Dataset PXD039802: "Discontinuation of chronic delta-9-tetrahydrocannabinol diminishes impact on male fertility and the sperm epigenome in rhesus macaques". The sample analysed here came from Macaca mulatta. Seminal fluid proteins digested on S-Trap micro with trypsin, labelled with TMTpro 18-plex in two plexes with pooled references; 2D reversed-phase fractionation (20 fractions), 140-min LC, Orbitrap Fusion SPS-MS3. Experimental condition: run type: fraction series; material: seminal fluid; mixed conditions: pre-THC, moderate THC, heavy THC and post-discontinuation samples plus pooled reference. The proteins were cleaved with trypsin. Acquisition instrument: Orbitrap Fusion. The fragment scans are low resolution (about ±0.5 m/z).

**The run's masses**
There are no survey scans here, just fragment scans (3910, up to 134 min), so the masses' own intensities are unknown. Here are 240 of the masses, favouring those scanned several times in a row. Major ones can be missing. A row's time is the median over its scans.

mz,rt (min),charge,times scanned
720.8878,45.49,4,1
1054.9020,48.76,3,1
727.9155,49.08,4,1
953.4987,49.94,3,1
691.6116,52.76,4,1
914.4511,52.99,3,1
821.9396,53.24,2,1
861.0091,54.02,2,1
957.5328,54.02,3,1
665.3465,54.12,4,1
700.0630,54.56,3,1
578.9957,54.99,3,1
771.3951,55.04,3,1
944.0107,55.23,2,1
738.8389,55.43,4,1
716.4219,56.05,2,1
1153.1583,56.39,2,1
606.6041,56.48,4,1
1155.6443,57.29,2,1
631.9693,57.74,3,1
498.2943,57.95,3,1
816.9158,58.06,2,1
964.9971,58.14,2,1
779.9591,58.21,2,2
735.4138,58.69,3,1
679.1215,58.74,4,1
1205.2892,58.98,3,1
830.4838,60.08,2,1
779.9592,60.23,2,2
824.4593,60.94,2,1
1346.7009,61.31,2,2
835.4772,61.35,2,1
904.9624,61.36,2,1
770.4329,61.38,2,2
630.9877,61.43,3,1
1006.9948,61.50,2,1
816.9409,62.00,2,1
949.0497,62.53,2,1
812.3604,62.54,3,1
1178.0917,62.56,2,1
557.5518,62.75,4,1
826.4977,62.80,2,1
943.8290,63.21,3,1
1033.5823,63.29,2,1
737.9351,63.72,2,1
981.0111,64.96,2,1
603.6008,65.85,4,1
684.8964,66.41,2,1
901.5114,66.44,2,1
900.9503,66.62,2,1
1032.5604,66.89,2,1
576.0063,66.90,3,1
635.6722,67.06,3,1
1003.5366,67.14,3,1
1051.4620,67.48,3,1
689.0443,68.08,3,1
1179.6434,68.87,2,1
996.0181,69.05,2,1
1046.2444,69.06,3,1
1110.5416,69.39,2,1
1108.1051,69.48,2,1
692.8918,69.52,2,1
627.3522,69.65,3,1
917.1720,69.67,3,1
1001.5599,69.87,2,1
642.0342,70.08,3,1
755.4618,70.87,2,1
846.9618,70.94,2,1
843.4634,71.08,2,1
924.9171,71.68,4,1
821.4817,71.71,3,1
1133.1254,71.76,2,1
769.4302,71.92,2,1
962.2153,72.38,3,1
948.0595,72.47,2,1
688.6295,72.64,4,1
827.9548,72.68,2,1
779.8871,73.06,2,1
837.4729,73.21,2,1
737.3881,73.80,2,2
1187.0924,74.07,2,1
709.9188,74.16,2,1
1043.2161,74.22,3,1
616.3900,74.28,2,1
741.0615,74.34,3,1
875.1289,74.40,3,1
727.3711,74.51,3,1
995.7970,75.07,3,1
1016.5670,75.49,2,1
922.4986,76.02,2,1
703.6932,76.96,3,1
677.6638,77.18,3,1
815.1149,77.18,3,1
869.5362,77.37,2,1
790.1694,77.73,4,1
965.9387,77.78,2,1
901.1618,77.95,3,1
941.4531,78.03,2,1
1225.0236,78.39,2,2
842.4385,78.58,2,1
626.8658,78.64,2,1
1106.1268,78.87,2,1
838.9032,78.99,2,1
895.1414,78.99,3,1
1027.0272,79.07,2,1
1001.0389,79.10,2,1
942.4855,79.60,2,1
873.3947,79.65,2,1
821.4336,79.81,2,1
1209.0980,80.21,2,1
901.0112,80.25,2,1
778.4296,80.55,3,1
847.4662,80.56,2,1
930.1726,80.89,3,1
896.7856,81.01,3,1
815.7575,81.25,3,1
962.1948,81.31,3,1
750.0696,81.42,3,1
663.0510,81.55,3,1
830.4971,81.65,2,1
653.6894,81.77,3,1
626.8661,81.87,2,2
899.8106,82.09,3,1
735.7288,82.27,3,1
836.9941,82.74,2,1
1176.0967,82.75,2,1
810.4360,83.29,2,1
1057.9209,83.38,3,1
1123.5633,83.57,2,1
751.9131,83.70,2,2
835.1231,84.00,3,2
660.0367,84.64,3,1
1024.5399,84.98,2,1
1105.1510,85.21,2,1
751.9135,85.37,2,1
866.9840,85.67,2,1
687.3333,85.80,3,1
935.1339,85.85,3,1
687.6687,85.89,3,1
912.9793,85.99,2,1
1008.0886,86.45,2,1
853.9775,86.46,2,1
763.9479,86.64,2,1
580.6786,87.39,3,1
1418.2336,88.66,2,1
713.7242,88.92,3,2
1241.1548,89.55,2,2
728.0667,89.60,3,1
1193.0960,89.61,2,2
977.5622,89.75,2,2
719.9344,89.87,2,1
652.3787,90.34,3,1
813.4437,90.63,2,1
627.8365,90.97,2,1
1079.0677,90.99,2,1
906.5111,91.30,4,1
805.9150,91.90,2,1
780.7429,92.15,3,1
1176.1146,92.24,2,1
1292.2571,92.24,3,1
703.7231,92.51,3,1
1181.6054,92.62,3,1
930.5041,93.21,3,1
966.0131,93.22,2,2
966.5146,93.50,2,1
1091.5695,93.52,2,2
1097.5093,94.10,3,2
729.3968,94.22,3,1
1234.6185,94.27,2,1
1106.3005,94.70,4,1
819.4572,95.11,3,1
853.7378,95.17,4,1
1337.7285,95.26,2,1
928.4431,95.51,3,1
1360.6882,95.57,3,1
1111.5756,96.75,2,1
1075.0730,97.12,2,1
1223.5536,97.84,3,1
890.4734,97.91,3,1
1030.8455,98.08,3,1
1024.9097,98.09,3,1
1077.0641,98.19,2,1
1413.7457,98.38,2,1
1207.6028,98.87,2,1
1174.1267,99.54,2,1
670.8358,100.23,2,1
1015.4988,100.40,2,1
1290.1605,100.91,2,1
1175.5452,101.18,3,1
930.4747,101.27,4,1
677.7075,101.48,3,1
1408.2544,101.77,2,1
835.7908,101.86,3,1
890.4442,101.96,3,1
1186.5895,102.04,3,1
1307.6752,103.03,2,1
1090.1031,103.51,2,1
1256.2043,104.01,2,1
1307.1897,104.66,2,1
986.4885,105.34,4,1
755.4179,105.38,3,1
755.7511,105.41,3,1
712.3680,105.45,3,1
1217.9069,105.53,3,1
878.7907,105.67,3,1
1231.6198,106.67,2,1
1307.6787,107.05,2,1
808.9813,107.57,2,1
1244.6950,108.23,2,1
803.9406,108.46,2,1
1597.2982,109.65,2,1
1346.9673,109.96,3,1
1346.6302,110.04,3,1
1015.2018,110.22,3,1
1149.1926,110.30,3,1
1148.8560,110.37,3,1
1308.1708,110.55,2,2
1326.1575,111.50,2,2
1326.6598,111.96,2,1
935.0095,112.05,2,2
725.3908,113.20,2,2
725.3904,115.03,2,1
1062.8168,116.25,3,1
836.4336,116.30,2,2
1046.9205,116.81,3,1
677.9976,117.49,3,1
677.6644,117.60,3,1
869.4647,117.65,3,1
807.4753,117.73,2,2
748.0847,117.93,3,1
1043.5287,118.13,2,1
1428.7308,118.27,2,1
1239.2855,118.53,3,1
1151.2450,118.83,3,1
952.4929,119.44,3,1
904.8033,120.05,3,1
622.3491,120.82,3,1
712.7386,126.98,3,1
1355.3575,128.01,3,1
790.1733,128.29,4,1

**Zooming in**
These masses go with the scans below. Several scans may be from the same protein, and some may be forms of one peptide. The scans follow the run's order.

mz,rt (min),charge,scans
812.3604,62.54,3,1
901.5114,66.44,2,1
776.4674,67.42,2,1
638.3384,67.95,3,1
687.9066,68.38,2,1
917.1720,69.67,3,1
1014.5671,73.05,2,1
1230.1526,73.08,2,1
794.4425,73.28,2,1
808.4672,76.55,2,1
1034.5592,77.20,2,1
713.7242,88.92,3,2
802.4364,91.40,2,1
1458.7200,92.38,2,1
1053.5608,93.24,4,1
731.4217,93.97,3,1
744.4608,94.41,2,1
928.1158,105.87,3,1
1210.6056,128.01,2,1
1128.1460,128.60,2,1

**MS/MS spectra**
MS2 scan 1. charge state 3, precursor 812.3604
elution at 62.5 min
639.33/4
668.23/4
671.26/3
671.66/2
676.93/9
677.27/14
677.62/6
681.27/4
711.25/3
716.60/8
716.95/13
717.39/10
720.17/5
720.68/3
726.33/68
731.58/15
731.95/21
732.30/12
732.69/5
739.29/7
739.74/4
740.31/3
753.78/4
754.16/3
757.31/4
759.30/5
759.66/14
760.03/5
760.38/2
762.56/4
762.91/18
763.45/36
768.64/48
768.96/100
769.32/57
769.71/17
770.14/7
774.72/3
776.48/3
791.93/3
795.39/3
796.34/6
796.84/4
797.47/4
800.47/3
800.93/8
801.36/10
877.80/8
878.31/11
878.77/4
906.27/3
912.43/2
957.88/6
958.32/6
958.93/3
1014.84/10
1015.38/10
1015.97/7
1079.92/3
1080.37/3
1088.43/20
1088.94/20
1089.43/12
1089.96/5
Fragment assignments:
768.96 → b15^3+
726.33 → b14^3+
1088.43 → b14^2+
1014.84 → b13^2+
877.80 → b11^2+
681.27 → y5
Matches:
  (+304.21)-TYVHTC(+57.02)C(+57.02)NHNYC(+57.02)NFQL (90%)
Source protein: Prostate and testis expressed 3 (PATE3, A0A5F8A9N5)

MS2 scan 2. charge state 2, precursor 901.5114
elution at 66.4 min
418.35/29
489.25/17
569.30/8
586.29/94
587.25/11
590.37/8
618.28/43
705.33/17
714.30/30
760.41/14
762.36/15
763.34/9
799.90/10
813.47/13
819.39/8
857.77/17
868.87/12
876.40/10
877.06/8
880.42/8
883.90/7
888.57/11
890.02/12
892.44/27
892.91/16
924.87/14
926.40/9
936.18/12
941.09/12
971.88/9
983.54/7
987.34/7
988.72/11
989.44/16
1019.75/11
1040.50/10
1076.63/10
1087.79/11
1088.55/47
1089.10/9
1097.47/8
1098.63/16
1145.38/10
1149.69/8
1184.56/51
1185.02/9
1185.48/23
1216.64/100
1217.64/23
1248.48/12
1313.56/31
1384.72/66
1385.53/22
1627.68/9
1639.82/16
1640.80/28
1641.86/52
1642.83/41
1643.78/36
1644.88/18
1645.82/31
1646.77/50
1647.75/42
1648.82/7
Fragment assignments:
1216.64 → b10
586.29 → y6
1384.72 → y15
1184.56 → y13
1088.55 → b9
618.28 → b3
1313.56 → y14
714.30 → y7
418.35 → b1
892.44 → precursor-H2O^2+
1217.64 → b10 isotope
1385.53 → y15 isotope
705.33 → b4
489.25 → y5 or b2
989.44 → b8
762.36 → b5
813.47 → y8
587.25 → y6 isotope
1040.50 → y11
876.40 → b7
1627.68 → b15
926.40 → y9
763.34 → b5 isotope
1097.47 → y12
569.30 → y6-NH3
819.39 → b6
590.37 → a3
983.54 → y10
Matches:
  (+304.21)-LAESGGGLVQPGGSLR (99%)
Source protein: a variant or close relative of Ig-like domain-containing protein (EGK_21453, G8F172)

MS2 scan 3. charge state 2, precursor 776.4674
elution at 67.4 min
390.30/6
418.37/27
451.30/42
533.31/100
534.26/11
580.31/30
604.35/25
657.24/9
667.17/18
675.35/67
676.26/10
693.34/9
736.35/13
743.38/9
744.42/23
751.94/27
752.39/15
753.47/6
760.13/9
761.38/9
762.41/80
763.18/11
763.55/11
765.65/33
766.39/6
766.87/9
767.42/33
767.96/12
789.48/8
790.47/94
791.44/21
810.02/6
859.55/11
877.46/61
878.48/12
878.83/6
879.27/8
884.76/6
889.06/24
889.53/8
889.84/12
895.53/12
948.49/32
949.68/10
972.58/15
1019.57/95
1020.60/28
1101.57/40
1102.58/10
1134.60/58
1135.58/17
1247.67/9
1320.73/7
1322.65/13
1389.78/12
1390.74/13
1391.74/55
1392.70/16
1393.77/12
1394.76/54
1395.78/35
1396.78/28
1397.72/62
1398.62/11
Fragment assignments:
533.31 → b2
1019.57 → y7
790.47 → y4
762.41 → b5
675.35 → b4
877.46 → y5
1134.60 → y8
451.30 → y1
1101.57 → b8
767.42 → precursor-H2O^2+
948.49 → y6
580.31 → y2
1020.60 → y7 isotope
418.37 → b1
604.35 → b3
744.42 → b5-H2O
791.44 → y4 isotope
1135.58 → y8 isotope
972.58 → b7
878.48 → y5 isotope
859.55 → b6 or y5-H2O
534.26 → b2 isotope
676.26 → b4 isotope
1102.58 → b8 isotope
949.68 → y6 isotope
693.34 → y3
390.30 → a1
Matches:
  (+304.21)-IDAASPLEK(+304.21) (99%)
Source protein: Alcohol dehydrogenase 1B (class I), beta polypeptide (LOC711061, F6Y3V7)

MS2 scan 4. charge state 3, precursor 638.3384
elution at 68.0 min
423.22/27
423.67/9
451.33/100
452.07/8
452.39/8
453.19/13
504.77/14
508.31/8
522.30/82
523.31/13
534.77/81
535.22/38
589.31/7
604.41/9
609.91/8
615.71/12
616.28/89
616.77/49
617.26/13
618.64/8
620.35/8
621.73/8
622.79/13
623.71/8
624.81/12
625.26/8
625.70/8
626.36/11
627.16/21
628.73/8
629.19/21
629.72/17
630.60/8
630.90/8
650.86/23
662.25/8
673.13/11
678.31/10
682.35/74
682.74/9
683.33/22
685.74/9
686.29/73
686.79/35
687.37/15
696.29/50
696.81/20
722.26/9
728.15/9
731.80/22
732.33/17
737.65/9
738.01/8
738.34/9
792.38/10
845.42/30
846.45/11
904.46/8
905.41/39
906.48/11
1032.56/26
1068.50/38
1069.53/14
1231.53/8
Fragment assignments:
451.33 → y1
616.28 → b8^2+
522.30 → y2
534.77 → b7^2+
682.35 → y3
696.29 → b9^2+
905.41 → b6
1068.50 → b7
845.42 → y4
423.22 → y4^2+
731.80 → b10^2+
504.77 → y5^2+
1069.53 → b7 isotope
523.31 → y2 isotope
453.19 → b6^2+
846.45 → y4 isotope
906.48 → b6 isotope
792.38 → b5
1231.53 → b8
620.35 → b3
Matches:
  (+304.21)-AEDTALYYC(+57.02)AK(+304.21) (99%)
Source protein: a variant or close relative of Ig-like domain-containing protein (EGK_21453, G8F172)

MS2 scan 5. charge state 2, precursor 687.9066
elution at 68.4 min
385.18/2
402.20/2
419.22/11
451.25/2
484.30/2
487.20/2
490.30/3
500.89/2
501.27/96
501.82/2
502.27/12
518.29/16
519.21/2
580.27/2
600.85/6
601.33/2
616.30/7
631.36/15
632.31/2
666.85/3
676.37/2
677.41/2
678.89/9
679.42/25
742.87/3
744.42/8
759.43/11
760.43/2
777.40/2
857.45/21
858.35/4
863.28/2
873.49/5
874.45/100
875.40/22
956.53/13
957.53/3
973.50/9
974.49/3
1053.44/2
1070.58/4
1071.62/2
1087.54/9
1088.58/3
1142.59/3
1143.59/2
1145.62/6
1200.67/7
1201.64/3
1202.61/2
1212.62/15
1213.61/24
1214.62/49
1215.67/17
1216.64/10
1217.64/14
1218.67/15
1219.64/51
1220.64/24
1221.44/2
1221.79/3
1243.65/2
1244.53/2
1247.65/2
Fragment assignments:
874.45 → b5
501.27 → y4
875.40 → b5 isotope
857.45 → y7
518.29 → b2
631.36 → b3
956.53 → y8
759.43 → b4
419.22 → b1
973.50 → b6
1087.54 → b7
678.89 → precursor-H2O^2+
744.42 → y6
616.30 → y5
1200.67 → b8
858.35 → y7 isotope
1070.58 → b7-NH3
957.53 → y8 isotope
974.49 → b6 isotope
490.30 → a2
1201.64 → b8 isotope
1088.58 → b7 isotope
632.31 → b3 isotope
519.21 → b2 isotope
1071.62 → b7-NH3 isotope
760.43 → b4 isotope
402.20 → y3
Matches:
  (+304.21)-NVLQDVNLR (99%)
Source protein: Dipeptidase 3 (DPEP3, F7G4B9)

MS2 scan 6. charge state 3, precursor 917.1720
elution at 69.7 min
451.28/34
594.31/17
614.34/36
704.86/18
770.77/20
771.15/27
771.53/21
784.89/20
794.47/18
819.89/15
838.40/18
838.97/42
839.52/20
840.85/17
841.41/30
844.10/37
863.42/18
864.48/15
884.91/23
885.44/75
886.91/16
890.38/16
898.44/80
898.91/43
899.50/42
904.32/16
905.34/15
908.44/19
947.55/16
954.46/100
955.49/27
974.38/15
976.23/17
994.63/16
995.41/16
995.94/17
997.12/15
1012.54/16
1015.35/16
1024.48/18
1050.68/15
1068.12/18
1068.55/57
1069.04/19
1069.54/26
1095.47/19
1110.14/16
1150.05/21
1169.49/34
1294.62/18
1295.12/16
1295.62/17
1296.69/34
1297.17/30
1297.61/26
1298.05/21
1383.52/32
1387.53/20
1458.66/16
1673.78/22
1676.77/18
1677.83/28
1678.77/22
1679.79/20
Fragment assignments:
954.46 → y5
898.44 → b11^2+
1068.55 → y6
614.34 → y2
451.28 → y1
841.41 → b10^2+
955.49 → y5 isotope
1150.05 → b15^2+
839.52 → y4-H2O
784.89 → b9^2+
1069.04 → b14^2+
704.86 → b8^2+
1050.68 → b4
Matches:
  (+304.21)-AK(+304.21)ELGATEC(+57.02)INPQDYK(+304.21) (90%)
Source protein: Alcohol dehydrogenase 1B (class I), beta polypeptide (LOC711061, F6Y3V7)

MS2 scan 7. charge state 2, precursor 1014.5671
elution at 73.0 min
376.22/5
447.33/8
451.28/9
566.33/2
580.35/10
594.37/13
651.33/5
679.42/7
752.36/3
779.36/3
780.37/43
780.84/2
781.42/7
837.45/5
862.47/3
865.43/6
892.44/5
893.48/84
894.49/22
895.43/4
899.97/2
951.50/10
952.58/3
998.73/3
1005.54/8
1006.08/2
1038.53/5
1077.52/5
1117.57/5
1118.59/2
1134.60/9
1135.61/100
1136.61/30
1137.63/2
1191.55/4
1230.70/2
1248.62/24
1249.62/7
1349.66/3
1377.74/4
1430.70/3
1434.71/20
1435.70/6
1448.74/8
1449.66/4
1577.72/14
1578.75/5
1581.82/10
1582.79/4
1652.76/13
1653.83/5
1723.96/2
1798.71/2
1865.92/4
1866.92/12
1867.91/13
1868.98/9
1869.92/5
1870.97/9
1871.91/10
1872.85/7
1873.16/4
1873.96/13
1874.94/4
Fragment assignments:
1135.61 → y9
893.48 → b6
780.37 → b5 or y4
1136.61 → y9 isotope
1248.62 → b11 or y10
894.49 → y6
1434.71 → y12
1577.72 → b14
1652.76 → y14
594.37 → b3
580.35 → y2
951.50 → y7
1581.82 → y13
1134.60 → b9
451.28 → y1
1448.74 → b13
1005.54 → precursor-H2O^2+
447.33 → b2
679.42 → y3
1435.70 → y12 isotope
865.43 → a6
376.22 → b1
1038.53 → y8
1077.52 → b8
651.33 → b4
1653.83 → y14 isotope
1578.75 → b14 isotope
837.45 → y5
1377.74 → y11
895.43 → y6 isotope
1582.79 → y13 isotope
1191.55 → b10
1449.66 → b13 isotope
752.36 → a5
1349.66 → b12
1430.70 → b13-H2O
952.58 → y7 isotope
566.33 → a3
Matches:
  (+304.21)-AAFGELPSGGGTVEK(+304.21) (99%)
Source protein: Aldose 1-epimerase (GALM, F7GQT3)

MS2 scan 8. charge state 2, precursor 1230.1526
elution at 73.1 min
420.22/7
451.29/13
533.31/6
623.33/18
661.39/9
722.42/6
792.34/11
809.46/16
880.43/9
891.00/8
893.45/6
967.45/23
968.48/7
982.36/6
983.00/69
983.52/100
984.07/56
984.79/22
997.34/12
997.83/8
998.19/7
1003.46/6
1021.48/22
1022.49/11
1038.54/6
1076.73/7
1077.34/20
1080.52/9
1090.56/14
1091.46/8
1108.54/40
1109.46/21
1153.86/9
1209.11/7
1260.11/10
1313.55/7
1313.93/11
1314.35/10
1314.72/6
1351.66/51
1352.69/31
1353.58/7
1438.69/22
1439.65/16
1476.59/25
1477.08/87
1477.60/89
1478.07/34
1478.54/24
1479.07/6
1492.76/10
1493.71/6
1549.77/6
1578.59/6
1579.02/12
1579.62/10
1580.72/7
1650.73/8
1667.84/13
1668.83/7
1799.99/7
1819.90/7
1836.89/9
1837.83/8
Fragment assignments:
1351.66 → y11
1108.54 → b7
1352.69 → y11 isotope
967.45 → y7
1438.69 → y12
1021.48 → b6
1109.46 → b7 isotope
623.33 → y3
809.46 → y5
1439.65 → y12 isotope
1090.56 → b7-H2O
451.29 → y1
1667.84 → y14
792.34 → b4
1022.49 → b6 isotope
1492.76 → b11
1579.62 → b12
661.39 → b3
1836.89 → b15
880.43 → y6
1080.52 → y8 or a7
1837.83 → b15 isotope
1650.73 → b13
891.00 → y15-H2O^2+
1668.83 → y14 isotope
420.22 → b1
1819.90 → b15-NH3
968.48 → y7 isotope
1580.72 → b12 isotope
893.45 → b5
1003.46 → b6-H2O
1493.71 → b11 isotope
722.42 → y4
533.31 → b2
1549.77 → y13-NH3
Matches:
  (+304.21)-DIQMTQSPSSLSASVGDK(+304.21) (99%)
Source protein: IGKV1-18*01 (IGKV1-18, A0AA48SG75)

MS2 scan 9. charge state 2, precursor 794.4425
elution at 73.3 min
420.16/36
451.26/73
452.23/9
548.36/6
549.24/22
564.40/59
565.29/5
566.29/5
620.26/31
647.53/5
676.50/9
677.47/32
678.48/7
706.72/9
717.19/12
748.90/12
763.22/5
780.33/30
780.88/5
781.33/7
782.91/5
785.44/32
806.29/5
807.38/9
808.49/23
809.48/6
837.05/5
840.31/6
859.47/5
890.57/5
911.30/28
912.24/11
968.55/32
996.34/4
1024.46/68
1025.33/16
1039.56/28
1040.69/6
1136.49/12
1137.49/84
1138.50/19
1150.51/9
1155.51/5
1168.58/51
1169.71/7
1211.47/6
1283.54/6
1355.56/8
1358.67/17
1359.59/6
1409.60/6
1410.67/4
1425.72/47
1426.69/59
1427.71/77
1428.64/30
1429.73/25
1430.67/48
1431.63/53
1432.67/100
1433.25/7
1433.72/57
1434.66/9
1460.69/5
Fragment assignments:
1137.49 → b7
451.26 → y1
1024.46 → b6
564.40 → y2
1168.58 → y7
420.16 → b1
968.55 → y5
677.47 → y3
785.44 → precursor-H2O^2+
620.26 → b3
780.33 → b4
1039.56 → y6
911.30 → b5
808.49 → y4
549.24 → b2
1138.50 → b7 isotope
1025.33 → b6 isotope
912.24 → b5 isotope
452.23 → y1 isotope
1150.51 → y7-H2O
678.48 → y3 isotope
1169.71 → y7 isotope
1040.69 → y6 isotope
809.48 → y4 isotope
565.29 → y2 isotope
Matches:
  (+304.21)-DEAC(+57.02)MLLK(+304.21) (99%)
Source protein: Prostate and testis expressed 3 (PATE3, A0A5F8A9N5)

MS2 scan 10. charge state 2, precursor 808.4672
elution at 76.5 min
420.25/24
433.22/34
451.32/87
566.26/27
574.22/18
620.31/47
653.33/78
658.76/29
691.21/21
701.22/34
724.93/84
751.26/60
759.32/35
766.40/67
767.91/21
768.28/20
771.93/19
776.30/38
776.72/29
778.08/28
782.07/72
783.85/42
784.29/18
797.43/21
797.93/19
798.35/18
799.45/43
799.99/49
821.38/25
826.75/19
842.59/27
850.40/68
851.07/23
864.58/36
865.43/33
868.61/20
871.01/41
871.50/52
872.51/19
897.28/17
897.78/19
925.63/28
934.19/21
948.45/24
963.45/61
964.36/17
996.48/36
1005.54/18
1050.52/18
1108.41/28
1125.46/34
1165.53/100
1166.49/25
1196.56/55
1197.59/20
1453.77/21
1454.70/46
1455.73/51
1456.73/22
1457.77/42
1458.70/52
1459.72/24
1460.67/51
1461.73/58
Fragment assignments:
1165.53 → b8
451.32 → y1
653.33 → y3
850.40 → b5
766.40 → y4
963.45 → b6
751.26 → b4
1196.56 → y8
620.31 → b3
799.45 → precursor-H2O^2+
996.48 → y6
433.22 → y1-H2O or y5^2+
865.43 → y5
566.26 → y2
1166.49 → b8 isotope
420.25 → b1
1197.59 → y8 isotope
1050.52 → b7
964.36 → b6 isotope
Matches:
  (+304.21)-DSIMVLSDK(+304.21) (99%)
Source protein: Acid sphingomyelinase-like phosphodiesterase (SMPDL3A, A0A5F8AND1)

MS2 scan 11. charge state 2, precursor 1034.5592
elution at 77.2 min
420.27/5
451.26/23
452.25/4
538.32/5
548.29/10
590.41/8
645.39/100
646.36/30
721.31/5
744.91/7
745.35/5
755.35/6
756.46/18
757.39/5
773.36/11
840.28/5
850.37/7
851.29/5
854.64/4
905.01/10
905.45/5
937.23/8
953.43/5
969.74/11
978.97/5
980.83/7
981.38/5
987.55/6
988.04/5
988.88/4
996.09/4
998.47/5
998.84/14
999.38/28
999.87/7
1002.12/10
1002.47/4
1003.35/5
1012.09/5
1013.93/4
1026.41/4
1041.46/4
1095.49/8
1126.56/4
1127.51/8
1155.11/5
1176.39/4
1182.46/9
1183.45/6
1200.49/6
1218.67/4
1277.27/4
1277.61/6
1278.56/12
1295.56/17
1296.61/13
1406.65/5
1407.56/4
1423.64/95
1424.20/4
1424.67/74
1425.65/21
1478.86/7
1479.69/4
Fragment assignments:
645.39 → y3
1423.64 → b10
646.36 → y3 isotope
451.26 → y1
756.46 → y4-NH3
1295.56 → b9
1296.61 → b9 isotope
1278.56 → b9-NH3
773.36 → y4
548.29 → y2
1182.46 → b8
1095.49 → b7
590.41 → b3
850.37 → b5
1478.86 → y10
1277.61 → b9-H2O
1183.45 → b8 isotope
755.35 → y4-H2O
721.31 → b4
981.38 → b6
757.39 → y4-NH3 isotope
953.43 → a6
420.27 → b1
1406.65 → b10-NH3
851.29 → b5 isotope
1218.67 → y8
452.25 → y1 isotope
1479.69 → y10 isotope
1407.56 → b10-NH3 isotope
Matches:
  (+304.21)-DAVMEMNSIQPPK(+304.21) (99%)
Source protein: Solute carrier family 2, facilitated glucose transporter member 3 (LOC715795, F7GR02)

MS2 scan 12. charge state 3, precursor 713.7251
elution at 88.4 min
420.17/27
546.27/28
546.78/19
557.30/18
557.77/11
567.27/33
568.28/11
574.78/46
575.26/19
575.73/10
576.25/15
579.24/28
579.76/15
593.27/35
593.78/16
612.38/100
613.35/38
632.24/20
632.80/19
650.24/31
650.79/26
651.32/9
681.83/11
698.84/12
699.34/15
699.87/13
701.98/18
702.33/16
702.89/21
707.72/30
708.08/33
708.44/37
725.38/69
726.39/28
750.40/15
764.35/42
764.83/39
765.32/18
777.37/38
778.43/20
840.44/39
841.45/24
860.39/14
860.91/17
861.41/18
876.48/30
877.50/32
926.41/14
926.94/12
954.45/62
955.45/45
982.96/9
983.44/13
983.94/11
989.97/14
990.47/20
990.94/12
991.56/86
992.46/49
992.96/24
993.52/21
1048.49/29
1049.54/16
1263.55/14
Fragment assignments:
612.38 → y5
991.56 → b6
725.38 → y6
954.45 → y8
992.46 → b6 isotope
574.78 → y10^2+
955.45 → y8 isotope
764.35 → b11^2+
840.44 → y7
777.37 → b4
613.35 → y5 isotope
593.27 → b8^2+
567.27 → b2
650.24 → b9^2+
876.48 → b5
1048.49 → b7
546.27 → y9^2+
726.39 → y6 isotope
420.17 → b1
841.45 → y7 isotope
632.24 → y11^2+
778.43 → b4 isotope
860.91 → y15^2+
1049.54 → b7 isotope
1263.55 → y11
926.41 → b14^2+
983.44 → b15^2+
698.84 → b10-H2O^2+
681.83 → y12^2+
568.28 → b2 isotope
Matches:
  (+304.21)-DFPLVDGHNDLPQVLR (99%)
Source protein: Dipeptidase 3 (DPEP3, F7G4B9)

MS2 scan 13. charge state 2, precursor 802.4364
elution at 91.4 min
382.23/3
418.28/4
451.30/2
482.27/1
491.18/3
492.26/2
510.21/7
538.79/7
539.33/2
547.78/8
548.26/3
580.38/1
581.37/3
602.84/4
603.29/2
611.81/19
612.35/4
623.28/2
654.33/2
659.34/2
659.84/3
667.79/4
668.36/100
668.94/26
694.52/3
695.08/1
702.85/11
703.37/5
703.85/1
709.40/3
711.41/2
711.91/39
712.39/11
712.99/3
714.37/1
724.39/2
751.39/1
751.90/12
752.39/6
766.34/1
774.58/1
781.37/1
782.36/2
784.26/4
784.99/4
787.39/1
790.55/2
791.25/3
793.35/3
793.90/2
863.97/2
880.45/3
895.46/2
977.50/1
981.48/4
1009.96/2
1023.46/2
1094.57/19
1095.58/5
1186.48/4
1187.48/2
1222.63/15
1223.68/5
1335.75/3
Fragment assignments:
1094.57 → b7
1222.63 → b8
510.21 → y4
1223.68 → b8 isotope
1095.58 → b7 isotope
1186.48 → y10
418.28 → b1
981.48 → b6
581.37 → b2
793.35 → precursor-H2O^2+
382.23 → y3
880.45 → b5
1335.75 → b9
709.40 → b3
1187.48 → y10 isotope
Matches:
  (+304.21)-IYQGNTLQISY (99%)
Source protein: Prostate and testis expressed 3 (PATE3, A0A5F8A9N5)

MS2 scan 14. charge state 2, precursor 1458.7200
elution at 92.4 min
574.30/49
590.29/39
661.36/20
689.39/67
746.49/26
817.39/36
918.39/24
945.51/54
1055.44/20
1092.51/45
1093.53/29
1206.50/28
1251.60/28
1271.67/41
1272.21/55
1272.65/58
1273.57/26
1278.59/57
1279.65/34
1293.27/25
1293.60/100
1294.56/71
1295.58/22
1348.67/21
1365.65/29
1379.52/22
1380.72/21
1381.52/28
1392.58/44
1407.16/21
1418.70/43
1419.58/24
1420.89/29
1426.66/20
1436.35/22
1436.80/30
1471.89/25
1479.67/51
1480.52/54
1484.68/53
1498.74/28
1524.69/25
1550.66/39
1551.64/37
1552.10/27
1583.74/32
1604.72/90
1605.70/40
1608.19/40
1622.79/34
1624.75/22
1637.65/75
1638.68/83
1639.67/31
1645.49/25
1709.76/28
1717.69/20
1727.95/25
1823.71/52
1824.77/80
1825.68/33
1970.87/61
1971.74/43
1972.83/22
Fragment assignments:
1293.60 → y11
1638.68 → y15 isotope
1637.65 → y15
1294.56 → y11 isotope
689.39 → b4 or y6
1970.87 → y17
1278.59 → b9
1480.52 → y13 isotope
945.51 → b7
1823.71 → y16
1479.67 → y13
574.30 → y5
1092.51 → b8
1392.58 → y12
1971.74 → y17 isotope
1418.70 → b11-H2O
1550.66 → y14
590.29 → b3
1551.64 → y14 isotope
817.39 → y7
1622.79 → b13
1279.65 → b9 isotope
1436.80 → b11
1365.65 → b10
1093.53 → b8 isotope
1206.50 → y10
1709.76 → b14
746.49 → b5
1419.58 → b11-H2O isotope
918.39 → y8
1348.67 → b10-NH3
661.36 → a4
Matches:
  (+304.21)-DGLVGAQFWSASVSC(+57.02)QTQDQTAVR with an M+1 precursor (99%)
Source protein: Dipeptidase 3 (DPEP3, F7G4B9)

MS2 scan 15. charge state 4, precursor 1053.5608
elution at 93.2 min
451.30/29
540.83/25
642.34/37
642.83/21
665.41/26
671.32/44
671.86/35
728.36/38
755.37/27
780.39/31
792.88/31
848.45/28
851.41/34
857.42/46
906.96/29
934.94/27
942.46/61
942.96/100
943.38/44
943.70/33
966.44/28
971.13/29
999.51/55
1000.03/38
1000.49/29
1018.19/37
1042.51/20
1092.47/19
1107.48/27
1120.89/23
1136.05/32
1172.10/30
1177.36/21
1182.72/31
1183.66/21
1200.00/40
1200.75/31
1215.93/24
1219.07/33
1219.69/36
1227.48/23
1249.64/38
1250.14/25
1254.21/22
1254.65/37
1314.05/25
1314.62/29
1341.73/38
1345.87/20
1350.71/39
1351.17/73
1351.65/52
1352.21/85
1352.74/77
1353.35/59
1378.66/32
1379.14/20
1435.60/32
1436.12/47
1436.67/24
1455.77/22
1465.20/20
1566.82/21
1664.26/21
Fragment assignments:
999.51 → b12^2+
1351.65 → y18^2+
1436.12 → y20^2+
857.42 → y10^2+
671.32 → b6^2+
1200.00 → b15^2+
1341.73 → b6
1249.64 → b16^2+
1254.65 → b25^3+
851.41 → y5
1378.66 → b18^2+
1136.05 → b14^2+
780.39 → y4
1172.10 → y15^2+
451.30 → y1
906.96 → y11^2+
971.13 → y12^2+
1314.62 → b17^2+
1107.48 → y14^2+
934.94 → b11^2+
755.37 → b8^2+
665.41 → y3
540.83 → b4^2+
1455.77 → y8
1664.26 → y24^2+
1465.20 → b20^2+
Matches:
  (+304.21)-K(+304.21)FPVFNPATEEELC(+57.02)QVEEGDK(+304.21)ADVDK(+304.21) (99%)
Source protein: aldehyde dehydrogenase (NAD(+)) (ALDH1A1, A0A5F7ZL92)

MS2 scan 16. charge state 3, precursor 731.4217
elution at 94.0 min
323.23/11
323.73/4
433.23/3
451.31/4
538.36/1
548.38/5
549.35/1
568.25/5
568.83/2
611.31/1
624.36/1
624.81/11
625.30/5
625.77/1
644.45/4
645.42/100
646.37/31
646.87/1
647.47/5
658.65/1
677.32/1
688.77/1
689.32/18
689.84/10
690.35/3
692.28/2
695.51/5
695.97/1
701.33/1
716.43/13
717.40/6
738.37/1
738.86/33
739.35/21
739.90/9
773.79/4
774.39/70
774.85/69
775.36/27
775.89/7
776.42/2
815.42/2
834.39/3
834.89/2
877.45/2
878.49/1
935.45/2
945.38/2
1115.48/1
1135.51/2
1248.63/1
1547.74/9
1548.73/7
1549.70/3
Fragment assignments:
645.42 → y3
774.39 → b11^2+
738.86 → b10^2+
646.37 → y3 isotope
689.32 → b9^2+
716.43 → y4
323.23 → y3^2+
624.81 → b8^2+
1547.74 → b11
1548.73 → b11 isotope
717.40 → y4 isotope
548.38 → y2
568.25 → b7^2+
451.31 → y1
433.23 → b1
877.45 → b5
549.35 → y2 isotope
1248.63 → b8
878.49 → b5 isotope
Matches:
  (+304.21)-QPFSIEEIEVAPPK(+304.21) (99%)
Source protein: a variant or close relative of Alcohol dehydrogenase 1B (class I), beta polypeptide (LOC711061, F6Y3V7)

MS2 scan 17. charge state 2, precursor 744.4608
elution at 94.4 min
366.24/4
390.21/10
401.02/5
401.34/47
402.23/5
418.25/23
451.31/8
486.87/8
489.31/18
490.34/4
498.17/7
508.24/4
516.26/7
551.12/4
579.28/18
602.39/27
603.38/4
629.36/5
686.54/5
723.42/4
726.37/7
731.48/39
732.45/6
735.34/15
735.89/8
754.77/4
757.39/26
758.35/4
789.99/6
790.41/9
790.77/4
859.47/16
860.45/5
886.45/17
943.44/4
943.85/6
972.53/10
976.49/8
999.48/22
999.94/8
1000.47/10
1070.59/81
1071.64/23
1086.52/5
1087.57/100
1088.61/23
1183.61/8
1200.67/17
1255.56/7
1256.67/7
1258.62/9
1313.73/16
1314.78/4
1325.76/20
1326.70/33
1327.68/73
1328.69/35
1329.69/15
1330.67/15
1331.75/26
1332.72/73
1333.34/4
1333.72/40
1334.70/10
Fragment assignments:
1087.57 → b7
1070.59 → y9
401.34 → y3
731.48 → b4
602.39 → b3
757.39 → y6
1088.61 → b7 isotope
418.25 → b1
1071.64 → y9 isotope
999.48 → y8
489.31 → b2
1200.67 → b8
886.45 → y7
1313.73 → b9
859.47 → b5
735.34 → precursor-H2O^2+
972.53 → b6
390.21 → a1
1183.61 → b8-NH3
498.17 → y4-H2O
516.26 → y4
732.45 → b4 isotope
402.23 → y3 isotope
860.45 → b5 isotope
629.36 → y5
758.35 → y6 isotope
1314.78 → b9 isotope
603.38 → b3 isotope
490.34 → b2 isotope
Matches:
  (+304.21)-LALEQIDLIR (99%)
Source protein: Dipeptidase 3 (DPEP3, F7G4B9)

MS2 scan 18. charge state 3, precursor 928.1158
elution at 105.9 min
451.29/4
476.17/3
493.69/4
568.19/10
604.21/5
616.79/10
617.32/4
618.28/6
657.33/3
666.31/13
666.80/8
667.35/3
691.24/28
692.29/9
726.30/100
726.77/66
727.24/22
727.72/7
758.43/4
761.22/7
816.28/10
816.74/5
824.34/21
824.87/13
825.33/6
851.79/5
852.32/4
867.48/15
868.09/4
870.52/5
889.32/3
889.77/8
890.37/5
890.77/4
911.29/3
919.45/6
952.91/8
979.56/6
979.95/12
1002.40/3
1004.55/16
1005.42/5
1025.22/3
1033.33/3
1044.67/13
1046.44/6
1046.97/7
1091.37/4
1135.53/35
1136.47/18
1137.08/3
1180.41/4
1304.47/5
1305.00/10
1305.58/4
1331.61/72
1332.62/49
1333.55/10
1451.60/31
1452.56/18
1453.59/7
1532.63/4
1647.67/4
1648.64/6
Fragment assignments:
726.30 → y12^2+
1331.61 → b10
1332.62 → b10 isotope
1135.53 → b8
1451.60 → y12
691.24 → y5
824.34 → y14^2+
1452.56 → y12 isotope
1136.47 → b8 isotope
1004.55 → b7
666.31 → b10^2+
568.19 → b8^2+
616.79 → b9^2+
1305.00 → b21^2+
692.29 → y5 isotope
919.45 → y7
1005.42 → b7 isotope
604.21 → y4
1180.41 → y9
1647.67 → y14
1532.63 → y13-H2O
476.17 → y3
1033.33 → y8
657.33 → b4-H2O
Matches:
  (+304.21)-ESGPTLDMPVPSSFNDISQDWR (90%)
Source protein: Beta-glucuronidase (GUSB, H9YYQ3)

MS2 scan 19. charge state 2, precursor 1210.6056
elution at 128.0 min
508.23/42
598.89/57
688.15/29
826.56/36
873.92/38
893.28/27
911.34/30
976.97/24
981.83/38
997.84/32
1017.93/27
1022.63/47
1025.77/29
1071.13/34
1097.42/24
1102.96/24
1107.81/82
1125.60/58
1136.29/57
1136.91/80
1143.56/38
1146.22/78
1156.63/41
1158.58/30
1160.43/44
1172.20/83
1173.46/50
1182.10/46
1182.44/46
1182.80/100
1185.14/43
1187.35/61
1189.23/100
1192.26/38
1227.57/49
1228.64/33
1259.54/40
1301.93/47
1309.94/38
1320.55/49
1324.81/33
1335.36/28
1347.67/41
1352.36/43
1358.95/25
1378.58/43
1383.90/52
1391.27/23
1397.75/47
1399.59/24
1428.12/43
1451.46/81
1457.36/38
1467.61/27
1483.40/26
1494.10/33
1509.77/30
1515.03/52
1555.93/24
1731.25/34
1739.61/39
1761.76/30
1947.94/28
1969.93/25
Fragment assignments: none
Matches: no peptide assigned

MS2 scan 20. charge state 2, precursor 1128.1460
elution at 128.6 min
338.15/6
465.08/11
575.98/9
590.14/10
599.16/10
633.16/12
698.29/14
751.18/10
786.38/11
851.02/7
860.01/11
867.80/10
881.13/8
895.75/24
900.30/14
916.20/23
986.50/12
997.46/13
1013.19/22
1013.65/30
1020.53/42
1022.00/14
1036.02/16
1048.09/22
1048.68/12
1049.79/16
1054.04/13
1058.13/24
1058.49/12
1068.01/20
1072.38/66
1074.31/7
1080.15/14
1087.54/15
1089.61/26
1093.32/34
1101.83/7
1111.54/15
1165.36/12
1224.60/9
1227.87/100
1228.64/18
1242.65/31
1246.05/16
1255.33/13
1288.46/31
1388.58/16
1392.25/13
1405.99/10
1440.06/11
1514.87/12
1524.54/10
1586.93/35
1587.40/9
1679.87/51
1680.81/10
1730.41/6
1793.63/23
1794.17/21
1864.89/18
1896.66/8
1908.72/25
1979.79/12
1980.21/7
Fragment assignments:
1227.87 → y11
1679.87 → y15
1242.65 → b9
1013.65 → y9
916.20 → y8
1794.17 → b14
1864.89 → b15
1111.54 → b8-H2O
786.38 → b5
1224.60 → b9-H2O
1101.83 → a8
1980.21 → b16
Matches:
  (+304.21)-AAEPLELTLPVELLADTR (99%)
Source protein: BPI fold containing family B member 2 (BPIFB2, A0A5F7Z812)

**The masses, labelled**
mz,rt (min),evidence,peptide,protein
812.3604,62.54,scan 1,(+304.21)-TYVHTC(+57.02)C(+57.02)NHNYC(+57.02)NFQL,PATE3
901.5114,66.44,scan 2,(+304.21)-LAESGGGLVQPGGSLR,a variant or close relative of Ig-like domain-containing protein (G8F172)
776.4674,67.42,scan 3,(+304.21)-IDAASPLEK(+304.21),"Alcohol dehydrogenase 1B (class I), beta polypeptide (F6Y3V7)"
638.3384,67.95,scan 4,(+304.21)-AEDTALYYC(+57.02)AK(+304.21),a variant or close relative of Ig-like domain-containing protein (G8F172)
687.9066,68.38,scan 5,(+304.21)-NVLQDVNLR,DPEP3
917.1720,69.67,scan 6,(+304.21)-AK(+304.21)ELGATEC(+57.02)INPQDYK(+304.21),"Alcohol dehydrogenase 1B (class I), beta polypeptide (F6Y3V7)"
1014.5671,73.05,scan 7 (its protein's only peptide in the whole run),(+304.21)-AAFGELPSGGGTVEK(+304.21),GALM (rests on one peptide)
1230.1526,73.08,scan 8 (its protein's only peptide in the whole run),(+304.21)-DIQMTQSPSSLSASVGDK(+304.21),IGKV1-18 (rests on one peptide)
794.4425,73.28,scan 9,(+304.21)-DEAC(+57.02)MLLK(+304.21),PATE3
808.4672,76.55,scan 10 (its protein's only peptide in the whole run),(+304.21)-DSIMVLSDK(+304.21),SMPDL3A (rests on one peptide)
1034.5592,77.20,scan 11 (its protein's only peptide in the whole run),(+304.21)-DAVMEMNSIQPPK(+304.21),"Solute carrier family 2, facilitated glucose transporter member 3 (F7GR02) (rests on one peptide)"
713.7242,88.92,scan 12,(+304.21)-DFPLVDGHNDLPQVLR,DPEP3
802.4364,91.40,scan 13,(+304.21)-IYQGNTLQISY,PATE3
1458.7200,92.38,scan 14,(+304.21)-DGLVGAQFWSASVSC(+57.02)QTQDQTAVR with an M+1 precursor,DPEP3
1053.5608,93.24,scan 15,(+304.21)-K(+304.21)FPVFNPATEEELC(+57.02)QVEEGDK(+304.21)ADVDK(+304.21),ALDH1A1
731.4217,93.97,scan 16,(+304.21)-QPFSIEEIEVAPPK(+304.21),"a variant or close relative of Alcohol dehydrogenase 1B (class I), beta polypeptide (F6Y3V7)"
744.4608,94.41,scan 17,(+304.21)-LALEQIDLIR,DPEP3
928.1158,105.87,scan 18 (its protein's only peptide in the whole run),(+304.21)-ESGPTLDMPVPSSFNDISQDWR,GUSB (rests on one peptide)
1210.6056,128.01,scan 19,no label,-
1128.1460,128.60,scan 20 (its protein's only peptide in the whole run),(+304.21)-AAEPLELTLPVELLADTR,BPIFB2 (rests on one peptide)

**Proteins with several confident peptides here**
- Scans 1, 9 and 13: 3 peptides of Prostate and testis expressed 3 (PATE3, A0A5F8A9N5). These scans cover residues 47-65 and 83-98 of its 98 residues.
- Scans 2 and 4: 2 peptides of Ig-like domain-containing protein (EGK_21453, G8F172) or of its close relatives.
- Scans 3, 6 and 16: 3 peptides of Alcohol dehydrogenase 1B (class I), beta polypeptide (LOC711061, F6Y3V7) or of its close relatives.
- Scans 5, 12, 14 and 17: 4 peptides of Dipeptidase 3 (DPEP3, F7G4B9). These scans cover residues 115-130, 135-143 and 157-190 of its 513 residues.